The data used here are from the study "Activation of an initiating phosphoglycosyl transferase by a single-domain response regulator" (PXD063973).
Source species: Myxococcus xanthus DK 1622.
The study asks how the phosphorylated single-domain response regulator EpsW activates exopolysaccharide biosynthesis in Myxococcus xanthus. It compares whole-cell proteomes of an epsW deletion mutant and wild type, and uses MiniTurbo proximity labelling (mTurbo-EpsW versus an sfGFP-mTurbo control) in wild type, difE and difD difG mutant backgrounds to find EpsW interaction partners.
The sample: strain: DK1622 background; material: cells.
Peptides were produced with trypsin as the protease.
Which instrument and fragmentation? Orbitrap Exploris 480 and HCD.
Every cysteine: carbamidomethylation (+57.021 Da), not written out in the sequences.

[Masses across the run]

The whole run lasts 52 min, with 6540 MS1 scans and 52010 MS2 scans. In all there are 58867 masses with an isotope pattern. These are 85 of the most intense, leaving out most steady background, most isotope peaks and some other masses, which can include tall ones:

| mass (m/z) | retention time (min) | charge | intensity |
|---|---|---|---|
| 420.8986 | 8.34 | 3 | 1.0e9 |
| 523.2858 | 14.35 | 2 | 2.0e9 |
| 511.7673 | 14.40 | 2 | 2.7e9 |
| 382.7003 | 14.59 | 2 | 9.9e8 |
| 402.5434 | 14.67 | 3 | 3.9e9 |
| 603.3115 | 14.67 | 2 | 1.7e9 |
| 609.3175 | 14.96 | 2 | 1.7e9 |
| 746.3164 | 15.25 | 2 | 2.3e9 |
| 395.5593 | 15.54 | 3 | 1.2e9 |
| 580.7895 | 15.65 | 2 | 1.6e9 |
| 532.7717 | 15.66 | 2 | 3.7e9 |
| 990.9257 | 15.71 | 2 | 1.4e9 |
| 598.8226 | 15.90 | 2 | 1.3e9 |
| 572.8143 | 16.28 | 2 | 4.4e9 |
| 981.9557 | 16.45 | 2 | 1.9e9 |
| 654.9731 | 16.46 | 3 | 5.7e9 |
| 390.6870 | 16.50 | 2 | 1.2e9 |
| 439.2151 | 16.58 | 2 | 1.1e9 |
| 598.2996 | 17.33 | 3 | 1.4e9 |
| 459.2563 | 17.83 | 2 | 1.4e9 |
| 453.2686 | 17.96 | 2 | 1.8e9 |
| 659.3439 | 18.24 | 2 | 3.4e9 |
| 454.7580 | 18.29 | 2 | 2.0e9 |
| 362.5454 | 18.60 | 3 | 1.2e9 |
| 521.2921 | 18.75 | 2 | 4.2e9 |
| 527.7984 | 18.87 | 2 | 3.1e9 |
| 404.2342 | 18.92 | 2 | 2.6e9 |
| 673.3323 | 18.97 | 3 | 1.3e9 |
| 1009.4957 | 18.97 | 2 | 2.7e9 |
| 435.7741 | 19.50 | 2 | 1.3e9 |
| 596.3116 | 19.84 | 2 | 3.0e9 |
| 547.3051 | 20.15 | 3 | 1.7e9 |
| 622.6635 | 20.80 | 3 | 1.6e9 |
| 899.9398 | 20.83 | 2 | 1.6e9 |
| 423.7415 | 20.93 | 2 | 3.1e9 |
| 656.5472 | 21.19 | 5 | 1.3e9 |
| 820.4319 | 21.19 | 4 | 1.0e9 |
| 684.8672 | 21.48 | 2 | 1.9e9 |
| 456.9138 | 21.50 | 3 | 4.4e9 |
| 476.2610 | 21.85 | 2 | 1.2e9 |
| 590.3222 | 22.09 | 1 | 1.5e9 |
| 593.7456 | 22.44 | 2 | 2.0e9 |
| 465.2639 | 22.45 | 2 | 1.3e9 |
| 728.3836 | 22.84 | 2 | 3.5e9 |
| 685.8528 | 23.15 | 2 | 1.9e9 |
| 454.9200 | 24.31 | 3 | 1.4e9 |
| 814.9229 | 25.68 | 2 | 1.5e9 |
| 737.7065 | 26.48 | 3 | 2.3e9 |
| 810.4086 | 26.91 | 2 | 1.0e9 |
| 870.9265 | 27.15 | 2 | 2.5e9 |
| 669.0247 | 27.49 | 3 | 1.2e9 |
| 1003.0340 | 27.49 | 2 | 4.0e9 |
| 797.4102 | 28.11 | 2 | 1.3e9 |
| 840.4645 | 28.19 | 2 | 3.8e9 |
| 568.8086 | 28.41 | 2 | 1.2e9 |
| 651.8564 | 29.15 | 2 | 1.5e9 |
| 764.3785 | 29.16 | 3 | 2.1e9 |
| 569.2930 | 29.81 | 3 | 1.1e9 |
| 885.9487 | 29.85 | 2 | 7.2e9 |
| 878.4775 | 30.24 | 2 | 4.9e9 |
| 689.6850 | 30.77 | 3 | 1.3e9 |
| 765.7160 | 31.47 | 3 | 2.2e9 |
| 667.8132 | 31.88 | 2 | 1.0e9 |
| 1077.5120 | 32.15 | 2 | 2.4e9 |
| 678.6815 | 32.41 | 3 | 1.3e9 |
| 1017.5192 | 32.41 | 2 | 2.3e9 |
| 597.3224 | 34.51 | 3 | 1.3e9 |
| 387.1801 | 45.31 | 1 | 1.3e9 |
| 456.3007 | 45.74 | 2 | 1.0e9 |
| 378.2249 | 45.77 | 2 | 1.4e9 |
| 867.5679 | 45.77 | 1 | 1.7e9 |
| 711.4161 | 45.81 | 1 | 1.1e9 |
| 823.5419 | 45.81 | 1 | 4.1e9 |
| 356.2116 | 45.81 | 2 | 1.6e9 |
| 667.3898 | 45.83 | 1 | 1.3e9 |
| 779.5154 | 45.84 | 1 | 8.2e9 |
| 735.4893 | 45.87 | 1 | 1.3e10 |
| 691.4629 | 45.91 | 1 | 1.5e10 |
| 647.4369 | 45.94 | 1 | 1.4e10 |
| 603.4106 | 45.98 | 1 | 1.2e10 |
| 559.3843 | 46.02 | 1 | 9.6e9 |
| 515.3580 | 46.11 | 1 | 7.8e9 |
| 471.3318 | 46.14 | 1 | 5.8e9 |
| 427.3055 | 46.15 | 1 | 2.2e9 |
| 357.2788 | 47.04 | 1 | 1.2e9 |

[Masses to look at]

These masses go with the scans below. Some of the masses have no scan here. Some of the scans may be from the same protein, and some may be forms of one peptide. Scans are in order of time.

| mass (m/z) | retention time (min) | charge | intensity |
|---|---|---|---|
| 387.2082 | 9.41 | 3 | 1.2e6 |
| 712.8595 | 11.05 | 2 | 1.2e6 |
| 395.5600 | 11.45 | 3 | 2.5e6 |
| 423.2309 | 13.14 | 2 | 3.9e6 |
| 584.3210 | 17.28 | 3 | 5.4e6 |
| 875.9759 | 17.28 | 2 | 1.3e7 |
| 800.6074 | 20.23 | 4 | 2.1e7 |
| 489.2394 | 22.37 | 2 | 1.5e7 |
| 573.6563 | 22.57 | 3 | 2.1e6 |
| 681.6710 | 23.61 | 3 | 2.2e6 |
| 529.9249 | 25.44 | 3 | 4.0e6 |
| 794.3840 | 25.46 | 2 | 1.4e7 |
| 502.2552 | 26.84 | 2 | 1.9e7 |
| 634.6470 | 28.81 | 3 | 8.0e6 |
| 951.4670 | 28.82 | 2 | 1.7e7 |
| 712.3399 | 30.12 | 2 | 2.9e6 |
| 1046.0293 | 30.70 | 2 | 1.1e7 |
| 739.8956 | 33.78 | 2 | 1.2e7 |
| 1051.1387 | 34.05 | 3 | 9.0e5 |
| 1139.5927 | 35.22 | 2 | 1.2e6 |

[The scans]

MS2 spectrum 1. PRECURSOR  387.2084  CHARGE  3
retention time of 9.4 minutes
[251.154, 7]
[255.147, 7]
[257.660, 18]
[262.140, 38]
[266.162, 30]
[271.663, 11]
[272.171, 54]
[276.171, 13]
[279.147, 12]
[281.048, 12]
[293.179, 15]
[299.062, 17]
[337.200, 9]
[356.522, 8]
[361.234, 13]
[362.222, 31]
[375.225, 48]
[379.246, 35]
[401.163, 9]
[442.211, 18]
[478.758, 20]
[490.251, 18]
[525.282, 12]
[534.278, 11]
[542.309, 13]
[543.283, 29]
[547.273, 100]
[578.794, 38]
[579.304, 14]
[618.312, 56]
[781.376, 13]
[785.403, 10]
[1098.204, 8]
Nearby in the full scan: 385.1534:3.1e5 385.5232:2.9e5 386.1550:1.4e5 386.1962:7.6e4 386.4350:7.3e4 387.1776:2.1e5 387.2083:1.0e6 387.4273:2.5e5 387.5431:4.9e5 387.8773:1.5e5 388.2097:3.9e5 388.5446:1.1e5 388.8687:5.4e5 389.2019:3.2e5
Sequence: KHIYAGDLDK [confident, 99%]
Annotation:
| m/z | ion |
|---|---|
| 262.140 | y2 |
| 266.162 | b2 |
| 271.663 | b4^2 |
| 361.234 | b3-H2O |
| 362.222 | b3-NH3 |
| 375.225 | y3 |
| 379.246 | b3 |
| 490.251 | y4 |
| 525.282 | b4-NH3 |
| 542.309 | b4 |
| 547.273 | y5 |
| 618.312 | y6 |
| 781.376 | y7 |
| 785.403 | b7 |

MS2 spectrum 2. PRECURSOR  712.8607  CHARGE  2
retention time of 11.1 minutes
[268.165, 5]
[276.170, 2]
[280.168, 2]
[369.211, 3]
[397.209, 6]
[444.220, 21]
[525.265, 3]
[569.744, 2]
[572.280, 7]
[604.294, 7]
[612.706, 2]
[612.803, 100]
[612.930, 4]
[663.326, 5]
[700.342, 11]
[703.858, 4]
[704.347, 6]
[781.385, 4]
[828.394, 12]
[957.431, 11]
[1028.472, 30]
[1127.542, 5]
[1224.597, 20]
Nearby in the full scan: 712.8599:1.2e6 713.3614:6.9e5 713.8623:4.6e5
Sequence: VTPVAEQQQPDGR [confident, 99%]
Annotation:
| m/z | ion |
|---|---|
| 268.165 | internal PVA |
| 280.168 | b3-H2O |
| 369.211 | internal TPVA |
| 397.209 | internal PVAE |
| 444.220 | y4 |
| 525.265 | internal PVAEQ |
| 572.280 | y5 |
| 604.294 | y11-NH3^2 |
| 612.803 | y11^2 |
| 663.326 | y12^2 |
| 700.342 | y6 |
| 703.858 | parent-H2O^2 |
| 704.347 | parent-NH3^2 |
| 828.394 | y7 |
| 957.431 | y8 |
| 1028.472 | y9 |
| 1127.542 | y10 |
| 1224.597 | y11 |

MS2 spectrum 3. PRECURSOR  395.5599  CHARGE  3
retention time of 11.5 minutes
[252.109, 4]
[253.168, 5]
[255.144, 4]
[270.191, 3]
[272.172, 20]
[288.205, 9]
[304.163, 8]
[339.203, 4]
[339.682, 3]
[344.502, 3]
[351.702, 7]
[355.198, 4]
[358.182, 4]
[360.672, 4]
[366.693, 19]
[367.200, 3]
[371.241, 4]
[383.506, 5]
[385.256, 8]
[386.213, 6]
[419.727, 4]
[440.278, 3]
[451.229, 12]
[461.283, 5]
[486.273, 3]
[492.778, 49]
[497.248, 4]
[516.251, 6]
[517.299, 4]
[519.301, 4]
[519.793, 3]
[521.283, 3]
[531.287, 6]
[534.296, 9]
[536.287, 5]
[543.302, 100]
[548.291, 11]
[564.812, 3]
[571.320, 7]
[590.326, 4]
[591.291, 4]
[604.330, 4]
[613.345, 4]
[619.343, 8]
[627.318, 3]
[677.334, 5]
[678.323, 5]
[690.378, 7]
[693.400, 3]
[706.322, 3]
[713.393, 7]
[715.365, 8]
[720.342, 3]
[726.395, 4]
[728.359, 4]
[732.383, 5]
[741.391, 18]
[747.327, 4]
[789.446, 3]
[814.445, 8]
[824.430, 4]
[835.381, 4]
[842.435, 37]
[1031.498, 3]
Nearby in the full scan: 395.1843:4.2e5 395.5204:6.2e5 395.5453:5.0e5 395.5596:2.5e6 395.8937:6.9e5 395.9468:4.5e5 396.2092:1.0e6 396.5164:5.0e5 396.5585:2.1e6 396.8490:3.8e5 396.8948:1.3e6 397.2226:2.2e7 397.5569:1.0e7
Sequence: VTLRPSGTEPK [possible, 60%]
Annotation:
| m/z | ion |
|---|---|
| 355.198 | y3-H2O |
| 358.182 | y7^2 |
| 371.241 | internal TLR |
| 492.778 | y9^2 |
| 519.793 | b10^2 |
| 531.287 | y5 |
| 534.296 | y10-H2O^2 |
| 543.302 | y10^2 |
| 693.400 | b7-H2O |
| 715.365 | y7 |

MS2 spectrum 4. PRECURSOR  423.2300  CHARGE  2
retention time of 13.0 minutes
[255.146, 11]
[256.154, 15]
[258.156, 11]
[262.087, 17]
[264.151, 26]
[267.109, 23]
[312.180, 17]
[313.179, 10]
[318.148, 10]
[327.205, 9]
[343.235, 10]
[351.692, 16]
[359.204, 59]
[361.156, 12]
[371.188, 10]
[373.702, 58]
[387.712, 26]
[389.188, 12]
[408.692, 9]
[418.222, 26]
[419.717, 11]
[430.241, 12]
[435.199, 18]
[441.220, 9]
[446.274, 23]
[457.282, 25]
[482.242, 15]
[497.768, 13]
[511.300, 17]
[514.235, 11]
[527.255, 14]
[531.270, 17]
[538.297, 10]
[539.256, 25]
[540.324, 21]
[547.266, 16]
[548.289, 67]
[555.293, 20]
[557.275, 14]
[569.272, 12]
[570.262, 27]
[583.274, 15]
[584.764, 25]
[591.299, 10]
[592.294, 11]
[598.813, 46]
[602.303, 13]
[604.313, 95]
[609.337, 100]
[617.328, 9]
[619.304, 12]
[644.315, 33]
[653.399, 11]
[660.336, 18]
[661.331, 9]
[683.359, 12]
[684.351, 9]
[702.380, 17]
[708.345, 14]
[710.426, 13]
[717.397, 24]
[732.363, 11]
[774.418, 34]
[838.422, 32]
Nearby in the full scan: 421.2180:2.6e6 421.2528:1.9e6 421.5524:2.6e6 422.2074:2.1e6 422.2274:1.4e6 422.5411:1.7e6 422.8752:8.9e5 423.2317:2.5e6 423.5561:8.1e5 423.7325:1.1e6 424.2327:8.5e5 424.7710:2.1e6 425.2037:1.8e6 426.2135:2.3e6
Sequence: AGLM(+15.99)NVPK [confident, 99%]
Annotation:
| m/z | ion |
|---|---|
| 318.148 | internal GLM(+15.99) |
| 327.205 | y6-CH4SO^2 |
| 343.235 | y3 |
| 359.204 | y6^2 |
| 361.156 | internal M(+15.99)NV |
| 387.712 | y7^2 |
| 389.188 | b4 |
| 457.282 | y4 |
| 538.297 | b6-CH4SO |
| 602.303 | b6 |
| 604.313 | y5 |
| 653.399 | y6-CH4SO |
| 710.426 | y7-CH4SO |
| 717.397 | y6 |
| 774.418 | y7 |

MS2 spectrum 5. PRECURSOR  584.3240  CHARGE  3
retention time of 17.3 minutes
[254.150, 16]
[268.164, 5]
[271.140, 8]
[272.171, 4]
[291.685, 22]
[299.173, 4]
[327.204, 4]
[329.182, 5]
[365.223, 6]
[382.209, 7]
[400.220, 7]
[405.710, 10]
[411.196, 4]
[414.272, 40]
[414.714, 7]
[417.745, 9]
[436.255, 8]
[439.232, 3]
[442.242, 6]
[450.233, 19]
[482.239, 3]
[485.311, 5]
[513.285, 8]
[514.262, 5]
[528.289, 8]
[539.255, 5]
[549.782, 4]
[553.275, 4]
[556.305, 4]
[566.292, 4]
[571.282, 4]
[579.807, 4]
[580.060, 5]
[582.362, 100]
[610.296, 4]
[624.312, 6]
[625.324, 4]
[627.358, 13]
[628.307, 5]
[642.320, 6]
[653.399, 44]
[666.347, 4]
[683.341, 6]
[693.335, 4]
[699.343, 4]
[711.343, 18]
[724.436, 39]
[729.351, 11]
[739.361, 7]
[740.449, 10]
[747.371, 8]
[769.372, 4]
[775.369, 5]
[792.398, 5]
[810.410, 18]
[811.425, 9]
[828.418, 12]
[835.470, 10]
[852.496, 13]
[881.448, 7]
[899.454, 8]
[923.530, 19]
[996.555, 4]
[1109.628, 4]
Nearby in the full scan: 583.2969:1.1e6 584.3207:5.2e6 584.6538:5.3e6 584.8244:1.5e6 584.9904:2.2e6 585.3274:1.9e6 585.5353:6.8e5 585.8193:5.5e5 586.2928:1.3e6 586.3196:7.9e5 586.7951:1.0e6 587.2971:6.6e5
Sequence: ATVGAGGGASVAQAAPAPVAK [probable, 90%]
Annotation:
| m/z | ion |
|---|---|
| 254.150 | b3-H2O |
| 268.164 | internal APV |
| 271.140 | internal AQA |
| 291.685 | y6^2 |
| 299.173 | internal VAQ |
| 327.204 | y7^2 |
| 329.182 | b4 |
| 382.209 | b5-H2O |
| 400.220 | b5 |
| 414.272 | y4 |
| 436.255 | internal PAPVA |
| 439.232 | b6-H2O |
| 485.311 | y5 |
| 514.262 | b7 |
| 553.275 | b8-H2O |
| 571.282 | b8 |
| 582.362 | y6 |
| 624.312 | b9-H2O |
| 642.320 | b9 |
| 653.399 | y7 |
| 711.343 | b10-H2O |
| 724.436 | y8 |
| 729.351 | b10 |
| 810.410 | b11-H2O |
| 828.418 | b11 |
| 835.470 | y9-NH3 |
| 852.496 | y9 |
| 881.448 | b12-H2O |
| 899.454 | b12 |
| 923.530 | y10 |
| 1109.628 | y12 |

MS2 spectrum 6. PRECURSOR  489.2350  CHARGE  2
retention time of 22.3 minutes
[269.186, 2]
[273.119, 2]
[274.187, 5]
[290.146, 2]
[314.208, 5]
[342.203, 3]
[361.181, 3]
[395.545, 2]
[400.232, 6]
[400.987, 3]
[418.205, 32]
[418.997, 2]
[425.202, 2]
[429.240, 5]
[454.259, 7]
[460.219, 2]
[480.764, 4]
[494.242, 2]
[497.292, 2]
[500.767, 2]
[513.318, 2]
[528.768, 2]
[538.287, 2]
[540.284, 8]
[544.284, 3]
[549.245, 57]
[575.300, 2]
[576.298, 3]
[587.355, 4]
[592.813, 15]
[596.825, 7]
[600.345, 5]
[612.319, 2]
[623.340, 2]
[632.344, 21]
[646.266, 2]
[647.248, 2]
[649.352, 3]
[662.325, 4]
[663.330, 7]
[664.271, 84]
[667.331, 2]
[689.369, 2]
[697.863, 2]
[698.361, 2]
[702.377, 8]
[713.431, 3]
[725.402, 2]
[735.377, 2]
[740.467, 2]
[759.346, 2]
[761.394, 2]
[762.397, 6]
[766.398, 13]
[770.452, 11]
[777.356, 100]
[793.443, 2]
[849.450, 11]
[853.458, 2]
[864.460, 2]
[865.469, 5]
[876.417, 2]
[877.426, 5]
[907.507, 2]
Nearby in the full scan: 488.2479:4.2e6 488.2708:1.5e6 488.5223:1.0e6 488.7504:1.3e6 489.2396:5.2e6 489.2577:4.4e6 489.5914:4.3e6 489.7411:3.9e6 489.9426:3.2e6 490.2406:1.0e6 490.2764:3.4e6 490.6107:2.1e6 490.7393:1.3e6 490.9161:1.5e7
Sequence: SLLDMGADR [probable, 90%]
Annotation:
| m/z | ion |
|---|---|
| 273.119 | y2-NH3 |
| 290.146 | y2 |
| 314.208 | b3 |
| 342.203 | internal LLD |
| 361.181 | y3 |
| 418.205 | y4 |
| 429.240 | b4 |
| 549.245 | y5 |
| 646.266 | y6-H2O |
| 647.248 | y6-NH3 |
| 664.271 | y6 |
| 759.346 | y7-H2O |
| 777.356 | y7 |

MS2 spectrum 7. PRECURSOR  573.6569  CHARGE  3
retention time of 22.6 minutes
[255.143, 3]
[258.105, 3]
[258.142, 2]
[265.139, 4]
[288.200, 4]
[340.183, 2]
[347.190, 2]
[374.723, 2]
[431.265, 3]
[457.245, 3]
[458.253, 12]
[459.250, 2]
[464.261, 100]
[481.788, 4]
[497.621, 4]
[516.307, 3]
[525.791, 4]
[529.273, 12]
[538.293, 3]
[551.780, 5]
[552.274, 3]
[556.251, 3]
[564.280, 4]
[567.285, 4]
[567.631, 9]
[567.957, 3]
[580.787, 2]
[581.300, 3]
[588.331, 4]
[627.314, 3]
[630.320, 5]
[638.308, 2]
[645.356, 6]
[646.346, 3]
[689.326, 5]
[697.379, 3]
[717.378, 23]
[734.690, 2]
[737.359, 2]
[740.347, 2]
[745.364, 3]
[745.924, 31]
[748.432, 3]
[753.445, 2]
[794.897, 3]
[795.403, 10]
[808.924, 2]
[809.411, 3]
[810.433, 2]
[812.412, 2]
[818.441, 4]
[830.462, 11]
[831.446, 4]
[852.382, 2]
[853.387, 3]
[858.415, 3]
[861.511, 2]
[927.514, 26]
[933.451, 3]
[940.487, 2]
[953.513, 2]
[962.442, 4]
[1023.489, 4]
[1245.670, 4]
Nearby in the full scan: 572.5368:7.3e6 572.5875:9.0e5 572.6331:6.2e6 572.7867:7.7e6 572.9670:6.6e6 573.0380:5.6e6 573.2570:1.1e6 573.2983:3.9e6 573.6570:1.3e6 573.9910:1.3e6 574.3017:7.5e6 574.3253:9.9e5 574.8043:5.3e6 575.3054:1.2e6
Sequence: VEPANRVPLLTPADAR [probable, 90%]
Annotation:
| m/z | ion |
|---|---|
| 265.139 | y5^2 |
| 497.621 | y14^3 |
| 529.273 | y5 |
| 630.320 | y6 |
| 745.924 | y14^2 |
Probable co-eluting peptide: GYPIEQLAEK (2+, m/z 574.30): y3 347.190, y5 588.331, y6 717.378, y7 830.462, y8 927.514

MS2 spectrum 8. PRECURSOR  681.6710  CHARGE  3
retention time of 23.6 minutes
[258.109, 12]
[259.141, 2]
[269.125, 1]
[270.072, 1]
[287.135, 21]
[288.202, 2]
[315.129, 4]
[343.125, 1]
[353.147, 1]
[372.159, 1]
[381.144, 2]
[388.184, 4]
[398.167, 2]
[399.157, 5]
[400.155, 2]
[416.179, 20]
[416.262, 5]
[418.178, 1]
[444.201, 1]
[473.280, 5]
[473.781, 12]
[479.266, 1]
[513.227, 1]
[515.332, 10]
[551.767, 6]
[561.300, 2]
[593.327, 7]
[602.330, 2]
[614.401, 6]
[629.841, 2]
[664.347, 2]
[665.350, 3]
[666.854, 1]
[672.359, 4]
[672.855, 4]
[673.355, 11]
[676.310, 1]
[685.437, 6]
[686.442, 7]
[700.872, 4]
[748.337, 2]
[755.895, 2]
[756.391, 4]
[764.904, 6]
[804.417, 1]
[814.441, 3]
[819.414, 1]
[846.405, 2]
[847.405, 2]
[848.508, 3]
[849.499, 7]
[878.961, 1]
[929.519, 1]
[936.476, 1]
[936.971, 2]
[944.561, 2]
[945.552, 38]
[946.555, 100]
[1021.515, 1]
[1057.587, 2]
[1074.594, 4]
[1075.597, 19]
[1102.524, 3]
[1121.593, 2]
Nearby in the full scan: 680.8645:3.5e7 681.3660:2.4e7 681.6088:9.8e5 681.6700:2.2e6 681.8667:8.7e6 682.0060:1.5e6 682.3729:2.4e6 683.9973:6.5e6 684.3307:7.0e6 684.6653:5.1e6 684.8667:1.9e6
Sequence: GNDEVQAALDEASLRETPK [probable, 90%]
Annotation:
| m/z | ion |
|---|---|
| 270.072 | b3-NH3 |
| 629.841 | y11^2 |
| 665.350 | y12^2 |
| 700.872 | y13^2 |
| 755.895 | y14-H2O^2 |
| 756.391 | y14-NH3^2 |
| 764.904 | y14^2 |
| 814.441 | y15^2 |
| 878.961 | y16^2 |
| 936.476 | y17^2 |
| 936.971 | y17^2 13C |
Probable co-eluting peptide: TGQEPYAVVQLR (2+, m/z 680.86): b3 287.135, y2 288.202, b4 416.179, y3 416.262, y4 515.332, y5 614.401, y6 685.437, b8 846.405, y7 848.508, y8 945.552, y9 1074.594

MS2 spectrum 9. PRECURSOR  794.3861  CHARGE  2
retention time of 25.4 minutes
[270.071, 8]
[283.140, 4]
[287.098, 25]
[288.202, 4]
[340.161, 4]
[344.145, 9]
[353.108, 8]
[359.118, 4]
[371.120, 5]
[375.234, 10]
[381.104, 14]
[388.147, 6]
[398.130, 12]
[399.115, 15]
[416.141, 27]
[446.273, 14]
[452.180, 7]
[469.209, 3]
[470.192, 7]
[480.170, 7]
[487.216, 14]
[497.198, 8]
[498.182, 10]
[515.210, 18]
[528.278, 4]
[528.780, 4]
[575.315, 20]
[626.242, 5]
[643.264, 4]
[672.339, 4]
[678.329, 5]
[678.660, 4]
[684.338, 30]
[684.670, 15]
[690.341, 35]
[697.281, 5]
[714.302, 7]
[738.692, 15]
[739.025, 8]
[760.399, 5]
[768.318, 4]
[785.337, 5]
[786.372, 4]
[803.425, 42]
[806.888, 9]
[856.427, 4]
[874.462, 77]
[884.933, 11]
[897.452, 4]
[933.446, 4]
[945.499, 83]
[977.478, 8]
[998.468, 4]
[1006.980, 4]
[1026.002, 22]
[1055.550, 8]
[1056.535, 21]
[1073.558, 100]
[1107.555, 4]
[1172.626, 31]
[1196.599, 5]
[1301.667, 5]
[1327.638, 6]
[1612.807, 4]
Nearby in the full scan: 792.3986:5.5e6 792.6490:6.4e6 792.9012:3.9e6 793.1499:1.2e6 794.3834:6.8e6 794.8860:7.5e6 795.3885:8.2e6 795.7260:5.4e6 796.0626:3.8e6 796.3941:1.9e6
Sequence: GNDEVQAALDEASLR [confident, 98%]
Annotation:
| m/z | ion |
|---|---|
| 270.071 | b3-NH3 |
| 287.098 | b3 |
| 288.202 | y2 |
| 344.145 | internal DEV |
| 359.118 | internal NDE |
| 375.234 | y3 |
| 388.147 | a4 |
| 398.130 | b4-H2O |
| 399.115 | b4-NH3 |
| 416.141 | b4 |
| 446.273 | y4 |
| 487.216 | a5 |
| 497.198 | b5-H2O |
| 498.182 | b5-NH3 |
| 515.210 | b5 |
| 528.278 | y10-H2O^2 |
| 528.780 | y10-H2O^2 13C |
| 575.315 | y5 |
| 626.242 | b6-NH3 |
| 643.264 | b6 |
| 690.341 | y6 |
| 697.281 | b7-NH3 |
| 714.302 | b7 |
| 768.318 | b8-NH3 |
| 785.337 | b8 |
| 803.425 | y7 |
| 874.462 | y8 |
| 945.499 | y9 |
| 1055.550 | y10-H2O |
| 1056.535 | y10-NH3 |
| 1073.558 | y10 |
| 1172.626 | y11 |
| 1301.667 | y12 |

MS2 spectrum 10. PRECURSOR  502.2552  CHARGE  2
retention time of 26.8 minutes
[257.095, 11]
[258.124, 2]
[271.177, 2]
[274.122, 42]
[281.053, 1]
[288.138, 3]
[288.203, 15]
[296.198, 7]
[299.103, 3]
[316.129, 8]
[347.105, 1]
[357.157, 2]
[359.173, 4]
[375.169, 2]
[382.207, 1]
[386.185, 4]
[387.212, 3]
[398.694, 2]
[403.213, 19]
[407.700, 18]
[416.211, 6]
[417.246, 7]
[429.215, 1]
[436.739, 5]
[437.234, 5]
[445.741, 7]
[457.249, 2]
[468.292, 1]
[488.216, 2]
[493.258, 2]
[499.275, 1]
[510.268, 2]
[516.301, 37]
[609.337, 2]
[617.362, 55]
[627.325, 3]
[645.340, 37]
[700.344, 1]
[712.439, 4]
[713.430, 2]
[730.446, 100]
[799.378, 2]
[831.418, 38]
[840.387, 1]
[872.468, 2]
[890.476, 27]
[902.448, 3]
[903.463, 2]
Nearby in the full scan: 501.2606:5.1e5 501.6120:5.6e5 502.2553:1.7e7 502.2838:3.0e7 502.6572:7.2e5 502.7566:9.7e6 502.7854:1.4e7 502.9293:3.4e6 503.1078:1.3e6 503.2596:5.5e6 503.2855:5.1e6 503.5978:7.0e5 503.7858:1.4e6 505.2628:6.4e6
Sequence: TAWELPMR [confident, 99%]
Annotation:
| m/z | ion |
|---|---|
| 359.173 | b3 |
| 386.185 | y3-NH3 |
| 403.213 | y3 |
| 407.700 | y6-NH3^2 |
| 416.211 | y6^2 |
| 429.215 | internal WEL |
| 488.216 | b4 |
| 499.275 | y4-NH3 |
| 516.301 | y4 |
| 627.325 | y5-H2O |
| 645.340 | y5 |
| 831.418 | y6 |
| 902.448 | y7 |
Probable co-eluting peptide: LCLTVELR (2+, m/z 502.28): b2 274.122, y2 288.203, y3 417.246, y5 617.362, y6 730.446, y7 890.476

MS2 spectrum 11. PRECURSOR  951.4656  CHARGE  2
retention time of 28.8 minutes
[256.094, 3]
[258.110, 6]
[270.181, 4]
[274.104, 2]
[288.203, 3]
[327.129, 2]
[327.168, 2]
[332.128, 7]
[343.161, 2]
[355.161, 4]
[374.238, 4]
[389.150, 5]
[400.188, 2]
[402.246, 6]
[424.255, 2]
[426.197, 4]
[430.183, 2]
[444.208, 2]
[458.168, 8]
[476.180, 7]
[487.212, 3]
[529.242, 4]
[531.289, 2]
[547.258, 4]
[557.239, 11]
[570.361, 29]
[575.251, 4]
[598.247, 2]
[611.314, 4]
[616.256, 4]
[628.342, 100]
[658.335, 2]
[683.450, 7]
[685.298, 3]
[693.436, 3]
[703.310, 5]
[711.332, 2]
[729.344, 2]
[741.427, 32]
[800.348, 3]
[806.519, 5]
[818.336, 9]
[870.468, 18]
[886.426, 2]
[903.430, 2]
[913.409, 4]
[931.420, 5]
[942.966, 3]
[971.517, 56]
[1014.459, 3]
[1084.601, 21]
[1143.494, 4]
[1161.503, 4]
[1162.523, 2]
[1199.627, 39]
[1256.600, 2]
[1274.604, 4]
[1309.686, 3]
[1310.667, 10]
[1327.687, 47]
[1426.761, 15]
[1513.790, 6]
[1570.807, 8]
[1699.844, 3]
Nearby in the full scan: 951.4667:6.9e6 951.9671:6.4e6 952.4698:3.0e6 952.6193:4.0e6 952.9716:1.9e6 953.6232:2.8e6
Sequence: MAEGSVQDITELPENLR [confident, 99%]
Annotation:
| m/z | ion |
|---|---|
| 256.094 | internal EGS-H2O |
| 258.110 | internal AEG |
| 274.104 | internal EGS |
| 288.203 | y2 |
| 332.128 | b3 |
| 343.161 | internal VQD |
| 389.150 | b4 |
| 402.246 | y3 |
| 458.168 | b5-H2O |
| 476.180 | b5 |
| 531.289 | y4 |
| 547.258 | a6 |
| 557.239 | b6-H2O |
| 575.251 | b6 |
| 611.314 | y5-NH3 |
| 628.342 | y5 |
| 685.298 | b7-H2O |
| 703.310 | b7 |
| 741.427 | y6 |
| 818.336 | b8 |
| 870.468 | y7 |
| 903.430 | a9 |
| 913.409 | b9-H2O |
| 931.420 | b9 |
| 971.517 | y8 |
| 1014.459 | b10-H2O |
| 1084.601 | y9 |
| 1143.494 | b11-H2O |
| 1161.503 | b11 |
| 1199.627 | y10 |
| 1274.604 | b12 |
| 1309.686 | y11-H2O |
| 1310.667 | y11-NH3 |
| 1327.687 | y11 |
| 1426.761 | y12 |
| 1513.790 | y13 |
| 1570.807 | y14 |
| 1699.844 | y15 |

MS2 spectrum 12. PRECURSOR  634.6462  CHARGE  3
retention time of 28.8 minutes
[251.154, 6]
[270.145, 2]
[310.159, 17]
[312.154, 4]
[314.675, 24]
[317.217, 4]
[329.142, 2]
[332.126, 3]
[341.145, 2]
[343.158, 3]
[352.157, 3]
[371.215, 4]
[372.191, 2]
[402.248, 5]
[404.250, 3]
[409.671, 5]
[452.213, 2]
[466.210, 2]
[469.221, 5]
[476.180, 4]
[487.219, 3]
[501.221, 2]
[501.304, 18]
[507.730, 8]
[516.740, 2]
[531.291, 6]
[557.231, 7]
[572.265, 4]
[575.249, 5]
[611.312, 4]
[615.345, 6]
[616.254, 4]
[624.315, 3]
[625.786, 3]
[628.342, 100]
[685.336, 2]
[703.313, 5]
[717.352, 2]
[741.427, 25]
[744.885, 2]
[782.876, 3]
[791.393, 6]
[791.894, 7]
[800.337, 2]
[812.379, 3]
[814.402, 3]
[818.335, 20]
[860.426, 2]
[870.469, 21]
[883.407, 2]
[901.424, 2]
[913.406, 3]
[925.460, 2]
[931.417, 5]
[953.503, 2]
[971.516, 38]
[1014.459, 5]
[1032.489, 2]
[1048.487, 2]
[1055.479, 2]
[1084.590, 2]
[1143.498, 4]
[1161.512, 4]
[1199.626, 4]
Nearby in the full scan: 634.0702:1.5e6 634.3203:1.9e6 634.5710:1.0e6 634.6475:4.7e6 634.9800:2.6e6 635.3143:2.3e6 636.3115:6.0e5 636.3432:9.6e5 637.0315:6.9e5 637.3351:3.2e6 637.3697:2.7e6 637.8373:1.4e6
Same neutral mass as scan 11, at another charge and at about the same time. Shared peaks include that scan's y3, y4, y5, y6, y7, y8, y9 and y10.
Sequence: MAEGSVQDITELPENLR [confident, 99%]
Annotation:
| m/z | ion |
|---|---|
| 314.675 | y5^2 |
| 332.126 | b3 |
| 341.145 | internal PEN |
| 371.215 | y6^2 |
| 372.191 | internal GSVQ |
| 402.248 | y3 |
| 476.180 | b5 |
| 531.291 | y4 |
| 575.249 | b6 |
| 611.312 | y5-NH3 |
| 628.342 | y5 |
| 703.313 | b7 |
| 741.427 | y6 |
| 818.335 | b8 |
| 870.469 | y7 |
| 913.406 | b9-H2O |
| 931.417 | b9 |
| 953.503 | y8-H2O |
| 971.516 | y8 |
| 1014.459 | b10-H2O |
| 1084.590 | y9 |
| 1143.498 | b11-H2O |
| 1161.512 | b11 |
| 1199.626 | y10 |

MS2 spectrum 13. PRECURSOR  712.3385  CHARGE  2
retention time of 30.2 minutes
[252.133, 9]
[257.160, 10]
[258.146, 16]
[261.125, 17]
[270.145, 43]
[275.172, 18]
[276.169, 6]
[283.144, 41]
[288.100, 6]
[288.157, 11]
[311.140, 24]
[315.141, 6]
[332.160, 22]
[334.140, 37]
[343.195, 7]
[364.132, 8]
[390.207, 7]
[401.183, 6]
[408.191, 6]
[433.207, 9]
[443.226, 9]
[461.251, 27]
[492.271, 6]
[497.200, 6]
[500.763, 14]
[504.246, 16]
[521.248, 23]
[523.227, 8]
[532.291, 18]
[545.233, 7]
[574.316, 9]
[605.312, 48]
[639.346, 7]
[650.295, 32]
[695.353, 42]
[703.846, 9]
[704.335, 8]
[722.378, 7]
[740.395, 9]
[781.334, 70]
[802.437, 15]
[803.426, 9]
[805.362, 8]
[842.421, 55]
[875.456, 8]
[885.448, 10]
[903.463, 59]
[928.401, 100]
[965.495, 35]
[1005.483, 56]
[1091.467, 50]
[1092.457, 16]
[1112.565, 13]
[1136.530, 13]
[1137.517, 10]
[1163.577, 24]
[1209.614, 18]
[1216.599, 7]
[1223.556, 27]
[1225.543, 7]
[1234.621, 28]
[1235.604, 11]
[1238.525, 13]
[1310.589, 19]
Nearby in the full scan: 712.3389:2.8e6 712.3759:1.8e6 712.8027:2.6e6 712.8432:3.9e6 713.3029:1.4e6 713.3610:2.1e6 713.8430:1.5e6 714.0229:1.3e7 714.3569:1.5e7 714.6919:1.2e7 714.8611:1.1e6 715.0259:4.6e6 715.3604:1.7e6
Sequence: LSSMYFYAWQK [confident, 99%]
Annotation:
| m/z | ion |
|---|---|
| 257.160 | y2-H2O |
| 258.146 | y2-NH3 |
| 270.145 | b3-H2O |
| 275.172 | y2 |
| 288.157 | b3 |
| 401.183 | b4-H2O |
| 461.251 | y3 |
| 532.291 | y4 |
| 695.353 | y5 |
| 842.421 | y6 |
| 1005.483 | y7 |
| 1136.530 | y8 |
| 1223.556 | y9 |
| 1310.589 | y10 |
Probable co-eluting peptide: GEFYFMEMNTR (2+, m/z 712.80): y2 276.169, b3 334.140, y3 390.207, b4 497.200, y4 521.248, y5 650.295, y6 781.334, y7 928.401, y8 1091.467

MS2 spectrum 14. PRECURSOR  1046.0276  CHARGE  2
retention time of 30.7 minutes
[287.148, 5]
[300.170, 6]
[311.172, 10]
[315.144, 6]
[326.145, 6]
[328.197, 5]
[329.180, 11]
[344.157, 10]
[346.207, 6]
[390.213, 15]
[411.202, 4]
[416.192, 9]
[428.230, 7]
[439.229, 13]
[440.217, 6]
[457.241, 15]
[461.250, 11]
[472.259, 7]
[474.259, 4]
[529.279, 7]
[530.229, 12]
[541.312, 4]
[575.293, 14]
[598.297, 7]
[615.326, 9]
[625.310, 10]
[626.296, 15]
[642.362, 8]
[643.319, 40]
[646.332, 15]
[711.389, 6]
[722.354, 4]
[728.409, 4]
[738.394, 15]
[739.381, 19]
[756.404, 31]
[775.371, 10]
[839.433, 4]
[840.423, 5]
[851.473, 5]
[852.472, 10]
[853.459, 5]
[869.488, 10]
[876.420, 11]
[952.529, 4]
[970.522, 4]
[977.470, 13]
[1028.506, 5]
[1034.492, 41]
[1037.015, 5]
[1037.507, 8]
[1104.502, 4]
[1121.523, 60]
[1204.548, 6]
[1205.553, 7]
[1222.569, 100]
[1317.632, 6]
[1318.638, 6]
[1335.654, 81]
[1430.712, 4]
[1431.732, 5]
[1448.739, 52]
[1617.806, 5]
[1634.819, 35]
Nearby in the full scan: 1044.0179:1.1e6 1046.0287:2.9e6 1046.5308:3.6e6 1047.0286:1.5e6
Sequence: no peptide assigned

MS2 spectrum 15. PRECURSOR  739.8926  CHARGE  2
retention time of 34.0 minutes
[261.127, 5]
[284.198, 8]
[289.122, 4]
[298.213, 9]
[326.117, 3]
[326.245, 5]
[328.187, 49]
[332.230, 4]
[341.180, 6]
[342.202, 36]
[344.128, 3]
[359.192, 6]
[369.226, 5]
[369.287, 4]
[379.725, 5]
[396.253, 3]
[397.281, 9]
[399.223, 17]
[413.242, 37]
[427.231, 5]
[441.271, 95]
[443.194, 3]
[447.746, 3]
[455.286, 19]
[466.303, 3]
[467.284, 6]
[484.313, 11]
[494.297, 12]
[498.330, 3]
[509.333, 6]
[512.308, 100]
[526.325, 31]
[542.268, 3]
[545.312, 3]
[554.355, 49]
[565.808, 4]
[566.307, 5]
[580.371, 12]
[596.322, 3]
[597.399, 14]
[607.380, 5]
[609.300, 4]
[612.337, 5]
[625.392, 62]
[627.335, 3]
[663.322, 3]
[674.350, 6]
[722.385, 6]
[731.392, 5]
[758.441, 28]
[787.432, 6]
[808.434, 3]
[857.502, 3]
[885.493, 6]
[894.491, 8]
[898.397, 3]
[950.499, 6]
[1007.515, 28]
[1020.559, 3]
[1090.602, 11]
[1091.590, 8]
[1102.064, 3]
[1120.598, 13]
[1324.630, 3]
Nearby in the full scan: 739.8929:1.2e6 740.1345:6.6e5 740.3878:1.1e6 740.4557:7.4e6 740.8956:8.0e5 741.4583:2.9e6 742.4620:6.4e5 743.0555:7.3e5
Sequence: GTTVLGYLEEIQR [probable, 90%]
Annotation:
| m/z | ion |
|---|---|
| 341.180 | b4-H2O |
| 359.192 | b4 |
| 545.312 | y4 |
| 674.350 | y5 |
| 731.392 | parent-NH3^2 |
| 787.432 | y6 |
| 950.499 | y7 |
| 1007.515 | y8 |
| 1120.598 | y9 |

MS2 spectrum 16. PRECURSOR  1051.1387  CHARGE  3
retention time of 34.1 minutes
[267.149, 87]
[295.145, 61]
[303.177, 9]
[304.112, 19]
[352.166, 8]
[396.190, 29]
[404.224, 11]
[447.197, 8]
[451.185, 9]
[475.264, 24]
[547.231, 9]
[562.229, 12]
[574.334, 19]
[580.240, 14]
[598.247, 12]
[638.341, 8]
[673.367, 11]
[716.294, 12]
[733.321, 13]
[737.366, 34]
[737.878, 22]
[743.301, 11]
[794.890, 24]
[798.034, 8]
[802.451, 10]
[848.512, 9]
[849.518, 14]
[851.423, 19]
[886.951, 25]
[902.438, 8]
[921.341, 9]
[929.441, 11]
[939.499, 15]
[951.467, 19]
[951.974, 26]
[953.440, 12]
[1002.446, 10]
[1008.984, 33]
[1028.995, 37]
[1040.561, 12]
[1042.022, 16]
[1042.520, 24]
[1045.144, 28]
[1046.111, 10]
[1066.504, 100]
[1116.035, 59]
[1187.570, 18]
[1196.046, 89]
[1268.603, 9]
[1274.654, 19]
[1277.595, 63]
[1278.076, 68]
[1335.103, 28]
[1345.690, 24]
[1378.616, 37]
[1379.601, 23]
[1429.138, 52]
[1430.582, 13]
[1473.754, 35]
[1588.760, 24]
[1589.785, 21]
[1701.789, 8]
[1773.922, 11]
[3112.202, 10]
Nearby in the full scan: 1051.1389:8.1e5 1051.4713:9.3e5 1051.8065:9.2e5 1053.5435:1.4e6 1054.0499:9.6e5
Sequence: FFTSDYCVDDEAIDGAASFTHEVVATGAR [confident, 99%]
Annotation:
| m/z | ion |
|---|---|
| 267.149 | a2 |
| 295.145 | b2 |
| 303.177 | y3 |
| 304.112 | internal TSD |
| 396.190 | b3 |
| 404.224 | y4 |
| 451.185 | internal FTSD |
| 475.264 | y5 |
| 574.334 | y6 |
| 580.240 | b5-H2O |
| 598.247 | b5 |
| 737.366 | y15^2 |
| 743.301 | b6-H2O |
| 794.890 | y16^2 |
| 802.451 | y8 |
| 851.423 | y17^2 |
| 886.951 | y18^2 |
| 921.341 | b7 |
| 939.499 | y9 |
| 951.467 | y19^2 |
| 951.974 | y19^2 13C |
| 1008.984 | y20^2 |
| 1040.561 | y10 |
| 1045.144 | parent-H2O^3 |
| 1066.504 | y21^2 |
| 1116.035 | y22^2 |
| 1196.046 | y23^2 |
| 1274.654 | y12 |
| 1277.595 | y24^2 |
| 1335.103 | y25^2 |
| 1345.690 | y13 |
| 1378.616 | y26^2 |
| 1429.138 | y27^2 |
| 1473.754 | y15 |
| 1588.760 | y16 |

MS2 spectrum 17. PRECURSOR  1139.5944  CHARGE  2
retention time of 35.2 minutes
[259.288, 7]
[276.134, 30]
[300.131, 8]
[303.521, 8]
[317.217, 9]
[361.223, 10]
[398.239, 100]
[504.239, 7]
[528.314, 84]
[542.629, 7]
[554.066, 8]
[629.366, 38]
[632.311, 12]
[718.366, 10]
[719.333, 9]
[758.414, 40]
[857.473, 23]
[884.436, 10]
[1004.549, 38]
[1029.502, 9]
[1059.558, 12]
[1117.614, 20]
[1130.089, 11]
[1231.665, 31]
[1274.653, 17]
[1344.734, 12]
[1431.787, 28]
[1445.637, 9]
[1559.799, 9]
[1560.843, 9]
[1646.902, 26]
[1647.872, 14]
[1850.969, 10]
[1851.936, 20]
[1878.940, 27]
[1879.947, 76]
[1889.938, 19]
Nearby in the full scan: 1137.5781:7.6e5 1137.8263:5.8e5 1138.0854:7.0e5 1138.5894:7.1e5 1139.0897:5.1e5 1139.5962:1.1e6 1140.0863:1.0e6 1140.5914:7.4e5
Sequence: GAFIDQSQSLNLFVETPNIGK [confident, 99%]
Annotation:
| m/z | ion |
|---|---|
| 276.134 | b3 |
| 317.217 | y3 |
| 504.239 | b5 |
| 528.314 | y5 |
| 629.366 | y6 |
| 632.311 | b6 |
| 719.333 | b7 |
| 758.414 | y7 |
| 857.473 | y8 |
| 1004.549 | y9 |
| 1029.502 | b10-H2O |
| 1117.614 | y10 |
| 1231.665 | y11 |
| 1274.653 | b12 |
| 1344.734 | y12 |
| 1431.787 | y13 |
| 1646.902 | y15 |
| 1889.938 | y17 |

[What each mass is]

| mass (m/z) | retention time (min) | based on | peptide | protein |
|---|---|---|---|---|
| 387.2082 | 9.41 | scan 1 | KHIYAGDLDK | MotA/TolQ/ExbB proton channel family protein (Q1CX94) |
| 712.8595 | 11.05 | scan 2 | VTPVAEQQQPDGR | Phosphoglucomutase/phosphomannomutase (Q1D0G8) |
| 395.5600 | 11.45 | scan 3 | VTLRPSGTEPK (uncertain) | Phosphoglucomutase/phosphomannomutase (Q1D0G8), if the peptide is right |
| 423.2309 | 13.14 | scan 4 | AGLM(+15.99)NVPK | MotA/TolQ/ExbB proton channel family protein (Q1CX94) |
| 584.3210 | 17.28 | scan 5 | ATVGAGGGASVAQAAPAPVAK | Ribonucleoside-diphosphate reductase (Q1D2B1) |
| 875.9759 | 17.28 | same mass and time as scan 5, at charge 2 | ATVGAGGGASVAQAAPAPVAK | Ribonucleoside-diphosphate reductase (Q1D2B1) |
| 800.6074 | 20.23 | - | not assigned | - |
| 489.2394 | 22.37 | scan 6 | SLLDMGADR | Ribonucleoside-diphosphate reductase (Q1D2B1) |
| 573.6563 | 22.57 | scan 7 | VEPANRVPLLTPADAR | Phosphoglucomutase/phosphomannomutase (Q1D0G8) |
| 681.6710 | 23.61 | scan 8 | GNDEVQAALDEASLRETPK | MotA/TolQ/ExbB proton channel family protein (Q1CX94) |
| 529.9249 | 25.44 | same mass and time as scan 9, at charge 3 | GNDEVQAALDEASLR | MotA/TolQ/ExbB proton channel family protein (Q1CX94) |
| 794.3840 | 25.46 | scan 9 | GNDEVQAALDEASLR | MotA/TolQ/ExbB proton channel family protein (Q1CX94) |
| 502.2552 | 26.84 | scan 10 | TAWELPMR | Ribonucleoside-diphosphate reductase (Q1D2B1) |
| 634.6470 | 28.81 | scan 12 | MAEGSVQDITELPENLR | Ribonucleoside-diphosphate reductase (Q1D2B1) |
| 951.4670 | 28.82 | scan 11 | MAEGSVQDITELPENLR | Ribonucleoside-diphosphate reductase (Q1D2B1) |
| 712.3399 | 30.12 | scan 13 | LSSMYFYAWQK | Ribonucleoside-diphosphate reductase (Q1D2B1) |
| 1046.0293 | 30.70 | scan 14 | not assigned | - |
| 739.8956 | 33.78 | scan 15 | GTTVLGYLEEIQR | Phosphoglucomutase/phosphomannomutase (Q1D0G8) |
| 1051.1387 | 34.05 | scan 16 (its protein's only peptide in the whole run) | FFTSDYCVDDEAIDGAASFTHEVVATGAR | Haloacid dehalogenase-like hydrolase (Q1D8Y9) (rests on one peptide) |
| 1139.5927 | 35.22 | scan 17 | GAFIDQSQSLNLFVETPNIGK | Ribonucleoside-diphosphate reductase (Q1D2B1) |

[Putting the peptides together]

- Scans 1, 4, 8 and 9: 4 peptides of MotA/TolQ/ExbB proton channel family protein (MXAN_6862, Q1CX94). These scans cover residues 75-84 and 103-129 of its 245 residues.
- Scans 2, 7 and 15: 3 peptides of Phosphoglucomutase/phosphomannomutase (MXAN_5717, Q1D0G8). These scans cover residues 184-199, 259-271 and 435-447 of its 575 residues. Scan 3 may belong here too.
- Scans 5, 6, 10, 11, 12, 13 and 17: 6 peptides of Ribonucleoside-diphosphate reductase (MXAN_5057, Q1D2B1). These scans cover residues 656-672, 677-725 and 744-764 of its 785 residues.